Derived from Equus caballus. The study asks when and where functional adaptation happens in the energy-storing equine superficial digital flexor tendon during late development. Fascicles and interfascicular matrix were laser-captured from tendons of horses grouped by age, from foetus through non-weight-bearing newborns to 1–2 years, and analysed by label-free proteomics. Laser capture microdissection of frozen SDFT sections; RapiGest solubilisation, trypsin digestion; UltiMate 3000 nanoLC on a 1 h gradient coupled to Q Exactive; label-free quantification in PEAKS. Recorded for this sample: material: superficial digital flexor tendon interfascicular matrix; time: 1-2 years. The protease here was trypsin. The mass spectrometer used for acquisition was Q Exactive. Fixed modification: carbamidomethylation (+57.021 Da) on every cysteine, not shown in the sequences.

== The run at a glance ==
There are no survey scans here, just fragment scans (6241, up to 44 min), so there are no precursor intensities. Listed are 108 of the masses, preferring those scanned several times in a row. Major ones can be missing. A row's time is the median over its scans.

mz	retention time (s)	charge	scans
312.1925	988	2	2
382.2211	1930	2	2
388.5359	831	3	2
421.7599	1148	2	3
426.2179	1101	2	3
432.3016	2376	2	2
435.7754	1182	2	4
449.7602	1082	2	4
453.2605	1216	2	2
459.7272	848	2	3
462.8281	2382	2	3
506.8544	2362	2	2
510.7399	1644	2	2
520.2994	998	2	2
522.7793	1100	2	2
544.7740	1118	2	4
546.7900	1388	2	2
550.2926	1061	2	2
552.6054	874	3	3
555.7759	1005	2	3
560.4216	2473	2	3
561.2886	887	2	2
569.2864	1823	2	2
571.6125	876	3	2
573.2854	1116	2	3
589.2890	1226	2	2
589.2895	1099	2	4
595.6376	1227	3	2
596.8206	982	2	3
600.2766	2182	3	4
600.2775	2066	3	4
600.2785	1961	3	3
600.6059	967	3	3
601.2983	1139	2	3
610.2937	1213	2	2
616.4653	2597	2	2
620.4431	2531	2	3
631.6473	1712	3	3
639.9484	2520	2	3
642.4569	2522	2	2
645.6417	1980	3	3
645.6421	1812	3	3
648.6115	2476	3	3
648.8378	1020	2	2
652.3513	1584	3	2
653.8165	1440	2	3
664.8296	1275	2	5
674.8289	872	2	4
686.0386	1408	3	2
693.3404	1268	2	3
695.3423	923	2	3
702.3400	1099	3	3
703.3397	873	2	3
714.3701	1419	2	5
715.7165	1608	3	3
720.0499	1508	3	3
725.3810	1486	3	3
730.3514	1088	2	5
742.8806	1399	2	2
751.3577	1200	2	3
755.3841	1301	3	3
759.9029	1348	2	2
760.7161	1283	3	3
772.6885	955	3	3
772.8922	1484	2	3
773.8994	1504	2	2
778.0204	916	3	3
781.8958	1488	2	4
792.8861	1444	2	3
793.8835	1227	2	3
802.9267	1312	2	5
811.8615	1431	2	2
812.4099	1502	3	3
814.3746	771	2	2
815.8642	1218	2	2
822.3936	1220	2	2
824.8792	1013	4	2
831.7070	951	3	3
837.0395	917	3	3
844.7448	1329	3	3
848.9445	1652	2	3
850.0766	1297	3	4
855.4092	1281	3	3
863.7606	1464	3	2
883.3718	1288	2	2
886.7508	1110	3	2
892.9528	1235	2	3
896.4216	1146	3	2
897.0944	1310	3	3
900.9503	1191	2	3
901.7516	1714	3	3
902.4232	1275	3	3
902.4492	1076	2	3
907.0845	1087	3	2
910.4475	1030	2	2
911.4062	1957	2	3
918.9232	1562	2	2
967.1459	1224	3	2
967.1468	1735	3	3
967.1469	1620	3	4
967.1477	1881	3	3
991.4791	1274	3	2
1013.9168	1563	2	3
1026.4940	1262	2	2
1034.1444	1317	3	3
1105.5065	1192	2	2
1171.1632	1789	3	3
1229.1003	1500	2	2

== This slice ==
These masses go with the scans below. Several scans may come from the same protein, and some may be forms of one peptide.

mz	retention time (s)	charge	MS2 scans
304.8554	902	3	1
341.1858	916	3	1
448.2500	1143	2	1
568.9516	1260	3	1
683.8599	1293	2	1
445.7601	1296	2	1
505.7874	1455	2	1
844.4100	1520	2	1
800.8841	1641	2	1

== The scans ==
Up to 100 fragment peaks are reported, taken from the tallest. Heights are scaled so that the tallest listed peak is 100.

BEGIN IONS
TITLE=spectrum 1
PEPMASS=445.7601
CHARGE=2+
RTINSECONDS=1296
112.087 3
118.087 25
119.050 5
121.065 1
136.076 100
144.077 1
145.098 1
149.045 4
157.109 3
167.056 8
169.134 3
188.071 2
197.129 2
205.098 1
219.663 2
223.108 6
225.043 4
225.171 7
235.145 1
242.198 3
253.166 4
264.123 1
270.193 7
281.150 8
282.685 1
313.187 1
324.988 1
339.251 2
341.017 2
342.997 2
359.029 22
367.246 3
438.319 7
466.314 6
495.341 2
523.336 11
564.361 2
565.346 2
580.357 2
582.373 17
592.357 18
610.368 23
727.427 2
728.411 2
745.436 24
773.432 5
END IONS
Interpretation: RLPVGSYV (high, 99%)
Source protein: Mimecan (OGN, F6PVJ6)
Fragment assignments: R-NH3 immonium 112.087; y1 118.087; Y immonium 136.076; PV-CO internal 169.134; PV internal 197.129; a2 242.198; b2-NH3 253.166; b2 270.193; y2 281.150; a3 339.251; b3 367.246; a4 438.319; b4 466.314; a5 495.341; b5 523.336; a6 582.373; b6-H2O 592.357; b6 610.368; a7 745.436; b7 773.432

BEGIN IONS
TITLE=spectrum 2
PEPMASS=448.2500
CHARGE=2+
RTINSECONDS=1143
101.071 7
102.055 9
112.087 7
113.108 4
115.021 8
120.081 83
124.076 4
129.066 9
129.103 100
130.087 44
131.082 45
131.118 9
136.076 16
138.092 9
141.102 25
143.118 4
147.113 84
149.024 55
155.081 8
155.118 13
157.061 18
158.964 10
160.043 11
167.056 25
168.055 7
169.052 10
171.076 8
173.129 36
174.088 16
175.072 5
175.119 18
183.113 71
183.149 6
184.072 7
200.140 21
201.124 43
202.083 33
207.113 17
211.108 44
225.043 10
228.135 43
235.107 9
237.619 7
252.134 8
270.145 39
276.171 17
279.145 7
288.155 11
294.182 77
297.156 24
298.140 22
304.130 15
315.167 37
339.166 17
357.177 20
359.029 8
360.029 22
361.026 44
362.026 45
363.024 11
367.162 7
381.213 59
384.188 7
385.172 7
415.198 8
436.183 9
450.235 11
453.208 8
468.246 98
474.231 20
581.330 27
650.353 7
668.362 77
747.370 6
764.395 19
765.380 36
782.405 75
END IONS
Interpretation: INSLSSFK (high, 99%)
Source protein: Collagen alpha-2(VI) chain (COL6A2, A0A9L0T114)
Fragment assignments: F immonium 120.081; y1-H2O 129.103; y1-NH3 130.087; y1 147.113; SS-H2O internal 157.061; SL-CO internal 173.129; NS-CO internal 174.088; SS internal 175.072; SL-H2O internal 183.113; NS-H2O internal 184.072; a2 200.140; SL internal 201.124; NS internal 202.083; SF-CO internal 207.113; b2-NH3 211.108; b2 228.135; SF internal 235.107; SLS-H2O internal 270.145; y2-H2O 276.171; SLS internal 288.155; y2 294.182; b3-H2O 297.156; b3-NH3 298.140; b3 315.167; y3 381.213; y4-H2O 450.235; y4 468.246; y5 581.330; y6-H2O 650.353; y6 668.362; y7-H2O 764.395; y7-NH3 765.380; y7 782.405

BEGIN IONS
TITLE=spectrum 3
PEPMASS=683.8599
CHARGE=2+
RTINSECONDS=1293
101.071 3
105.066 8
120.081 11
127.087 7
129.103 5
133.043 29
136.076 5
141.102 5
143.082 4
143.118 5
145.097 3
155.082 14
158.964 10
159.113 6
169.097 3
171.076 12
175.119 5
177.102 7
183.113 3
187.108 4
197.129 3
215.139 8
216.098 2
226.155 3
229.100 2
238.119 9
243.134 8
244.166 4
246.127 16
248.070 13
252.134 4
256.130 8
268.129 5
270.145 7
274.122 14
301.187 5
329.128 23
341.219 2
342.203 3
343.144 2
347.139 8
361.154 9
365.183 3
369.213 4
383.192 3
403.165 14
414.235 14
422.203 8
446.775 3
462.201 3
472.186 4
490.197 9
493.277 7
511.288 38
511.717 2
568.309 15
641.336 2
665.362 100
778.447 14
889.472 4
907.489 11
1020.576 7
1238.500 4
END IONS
Interpretation: VSCLEIPGPP(+15.99)GPK (medium, 75%)
Source protein: Collagen alpha-2(VI) chain (COL6A2, A0A9L0T114), if the peptide is right
Fragment assignments: PG-CO internal 127.087; y1-H2O 129.103; C(cam) immonium 133.043; P(+15.99)G-CO internal 143.082; PG internal 155.082; a2 159.113; b2-H2O 169.097; P(+15.99)G internal 171.076; b2 187.108; LE-CO internal 215.139; y2-H2O 226.155; LE internal 243.134; y2 244.166; CL-CO internal 246.127; SC internal 248.070; PGP internal 252.134; GPP(+15.99) internal 268.129; CL internal 274.122; y3 301.187; b3-H2O 329.128; SCL-H2O internal 343.144; b3 347.139; SCL internal 361.154; PGPP(+15.99) internal 365.183; CLE internal 403.165; y4 414.235; PGPP(+15.99)G internal 422.203; SCLE internal 490.197; y5 511.288; y6 568.309; y7 665.362; y8 778.447; y9-H2O 889.472; y9 907.489; y10 1020.576

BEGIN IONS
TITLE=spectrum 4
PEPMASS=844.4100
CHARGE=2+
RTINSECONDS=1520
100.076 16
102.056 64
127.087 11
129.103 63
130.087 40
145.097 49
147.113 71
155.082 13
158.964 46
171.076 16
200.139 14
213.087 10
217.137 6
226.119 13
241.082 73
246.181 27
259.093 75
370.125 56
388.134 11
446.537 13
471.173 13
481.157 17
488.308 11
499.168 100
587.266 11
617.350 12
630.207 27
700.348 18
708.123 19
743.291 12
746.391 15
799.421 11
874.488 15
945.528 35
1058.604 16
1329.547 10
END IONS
Interpretation: (-17.03)-QEEEMIAKEEELVK (high, 99%)
Source protein: Myosin-9 (MYH9, F6X485)
Fragment assignments: E immonium 102.056; y1-H2O 129.103; y1-NH3 130.087; y1 147.113; AK internal 200.139; a2 213.087; b2 241.082; y2 246.181; EE internal 259.093; b3 370.125; EEE internal 388.134; a4 471.173; b4-H2O 481.157; y4 488.308; b4 499.168; y5 617.350; b5 630.207; b6 743.291; y6 746.391; y7 874.488; y8 945.528; y9 1058.604; b11 1329.547

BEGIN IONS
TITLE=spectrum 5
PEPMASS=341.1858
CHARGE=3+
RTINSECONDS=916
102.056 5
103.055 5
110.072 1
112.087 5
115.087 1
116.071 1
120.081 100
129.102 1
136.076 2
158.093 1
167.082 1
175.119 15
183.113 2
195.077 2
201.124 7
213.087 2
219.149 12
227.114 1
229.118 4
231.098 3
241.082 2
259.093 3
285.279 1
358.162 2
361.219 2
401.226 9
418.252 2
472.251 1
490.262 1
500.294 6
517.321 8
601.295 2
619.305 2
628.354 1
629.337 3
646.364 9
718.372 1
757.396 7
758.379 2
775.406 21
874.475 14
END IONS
Interpretation: FVEEVSRR (high, 99%)
Source protein: Collagen alpha-2(VI) chain (COL6A2, A0A9L0T114)
Fragment assignments: E immonium 102.056; R-NH3 immonium 112.087; F immonium 120.081; y1-NH3 158.093; y1 175.119; VE-CO internal 201.124; a2 219.149; VE internal 229.118; EE-CO internal 231.098; EE-H2O internal 241.082; EE internal 259.093; VEE internal 358.162; y3-NH3 401.226; y3 418.252; EVSR internal 472.251; y4-NH3 500.294; y4 517.321; y5-H2O 628.354; y5-NH3 629.337; y5 646.364; y6-H2O 757.396; y6-NH3 758.379; y6 775.406; y7 874.475

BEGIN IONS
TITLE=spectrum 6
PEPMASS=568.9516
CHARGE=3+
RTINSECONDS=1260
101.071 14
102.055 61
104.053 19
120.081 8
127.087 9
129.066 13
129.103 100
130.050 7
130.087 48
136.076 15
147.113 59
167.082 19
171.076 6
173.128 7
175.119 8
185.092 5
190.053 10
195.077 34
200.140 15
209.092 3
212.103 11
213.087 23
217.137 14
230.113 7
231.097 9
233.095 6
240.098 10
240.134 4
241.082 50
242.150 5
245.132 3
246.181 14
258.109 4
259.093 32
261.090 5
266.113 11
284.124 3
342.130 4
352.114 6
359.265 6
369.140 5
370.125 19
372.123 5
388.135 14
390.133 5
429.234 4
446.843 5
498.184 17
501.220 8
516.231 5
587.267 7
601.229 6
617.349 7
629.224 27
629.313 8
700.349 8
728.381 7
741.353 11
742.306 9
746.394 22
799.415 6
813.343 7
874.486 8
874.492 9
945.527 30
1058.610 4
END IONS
Against scan 4, the neutral mass is about 17.03 Da heavier. The peaks in common include that scan's y1, y2, y5, y6, y7, y8 and y9. Moved by the same mass: that scan's b2 to 258.109.
Interpretation: QEEEMIAKEEELVK (high, 99%)
Source protein: Myosin-9 (MYH9, F6X485)
Fragment assignments: a1 101.071; E immonium 102.055; M immonium 104.053; y1-H2O 129.103; y1-NH3 130.087; y1 147.113; AK internal 200.140; MI-CO internal 217.137; a2 230.113; EE-CO internal 231.097; EM-CO internal 233.095; b2-H2O 240.098; b2-NH3 241.082; MI internal 245.132; y2 246.181; b2 258.109; EE internal 259.093; EM internal 261.090; y3 359.265; b3-H2O 369.140; b3-NH3 370.125; EEM-H2O internal 372.123; EEE internal 388.135; EEM internal 390.133; y7-NH3(2+) 429.234; b4-H2O 498.184; EEEL internal 501.220; KEEE internal 516.231; y5 617.349; b5-H2O 629.224; y6-H2O 728.381; b6-H2O 742.306; y6 746.394; b7-H2O 813.343; y7 874.486; y8 945.527; y9 1058.610

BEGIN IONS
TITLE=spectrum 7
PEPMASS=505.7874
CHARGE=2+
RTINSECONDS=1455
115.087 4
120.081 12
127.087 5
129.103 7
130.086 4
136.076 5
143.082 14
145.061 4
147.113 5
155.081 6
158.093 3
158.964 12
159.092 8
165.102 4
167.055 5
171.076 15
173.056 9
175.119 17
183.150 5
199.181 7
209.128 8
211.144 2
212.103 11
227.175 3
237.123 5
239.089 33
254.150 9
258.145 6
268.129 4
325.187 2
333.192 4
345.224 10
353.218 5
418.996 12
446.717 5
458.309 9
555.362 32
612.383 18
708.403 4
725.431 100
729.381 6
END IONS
Interpretation: unidentified

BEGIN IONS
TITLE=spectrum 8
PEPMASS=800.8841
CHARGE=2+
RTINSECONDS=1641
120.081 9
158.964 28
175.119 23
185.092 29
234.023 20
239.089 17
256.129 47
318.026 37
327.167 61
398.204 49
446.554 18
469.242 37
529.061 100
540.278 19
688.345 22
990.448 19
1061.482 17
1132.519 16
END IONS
Interpretation: (+42.01)-AAAAAAAAACAGPEMVR (high, 99%)
Source protein: Mitogen-activated protein kinase (MAPK1, A0A9L0TEM9)
Fragment assignments: y1 175.119; b2 185.092; b3 256.129; b4 327.167; b5 398.204; b6 469.242; b7 540.278; y6 688.345; y9 990.448; y10 1061.482; y11 1132.519

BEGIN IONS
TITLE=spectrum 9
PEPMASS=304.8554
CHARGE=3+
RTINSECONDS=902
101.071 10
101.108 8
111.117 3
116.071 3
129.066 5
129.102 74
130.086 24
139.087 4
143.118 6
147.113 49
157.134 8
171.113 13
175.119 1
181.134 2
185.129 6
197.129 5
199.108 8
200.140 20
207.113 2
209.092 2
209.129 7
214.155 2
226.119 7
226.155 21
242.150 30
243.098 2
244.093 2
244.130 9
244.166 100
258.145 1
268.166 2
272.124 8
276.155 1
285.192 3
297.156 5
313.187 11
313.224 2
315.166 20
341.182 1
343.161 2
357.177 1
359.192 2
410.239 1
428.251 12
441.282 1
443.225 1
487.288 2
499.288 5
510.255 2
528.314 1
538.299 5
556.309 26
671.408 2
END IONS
Interpretation: LGAIAKDPK (high, 99%)
Source protein: Collagen alpha-2(VI) chain (COL6A2, A0A9L0T114)
Fragment assignments: GA-CO internal 101.071; K immonium 101.108; GA internal 129.066; y1-H2O 129.102; y1-NH3 130.086; a2 143.118; y1 147.113; AI-CO internal 157.134; b2 171.113; AI internal 185.129; AK internal 200.140; a3 214.155; y2-H2O 226.155; b3 242.150; KD internal 244.130; y2 244.166; GAIA internal 313.187; IAK internal 313.224; AKD internal 315.166; y3-H2O 341.182; y3 359.192; IAKD internal 428.251; y4 487.288; y6 671.408

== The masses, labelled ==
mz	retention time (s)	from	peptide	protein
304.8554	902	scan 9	LGAIAKDPK	COL6A2
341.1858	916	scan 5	FVEEVSRR	COL6A2
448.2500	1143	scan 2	INSLSSFK	COL6A2
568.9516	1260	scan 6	QEEEMIAKEEELVK	MYH9
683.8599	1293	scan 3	VSCLEIPGPP(+15.99)GPK (uncertain)	COL6A2, if the peptide is right
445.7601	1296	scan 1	RLPVGSYV	OGN
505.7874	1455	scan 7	no label	-
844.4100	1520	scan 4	(-17.03)-QEEEMIAKEEELVK	MYH9
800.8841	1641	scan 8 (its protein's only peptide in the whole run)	(+42.01)-AAAAAAAAACAGPEMVR	MAPK1 (rests on one peptide)

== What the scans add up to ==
- Scans 2, 5 and 9: 3 peptides of Collagen alpha-2(VI) chain (COL6A2, A0A9L0T114). These scans cover residues 640-648, 676-683 and 850-857 of its 1014 residues. Scan 3 may belong here too.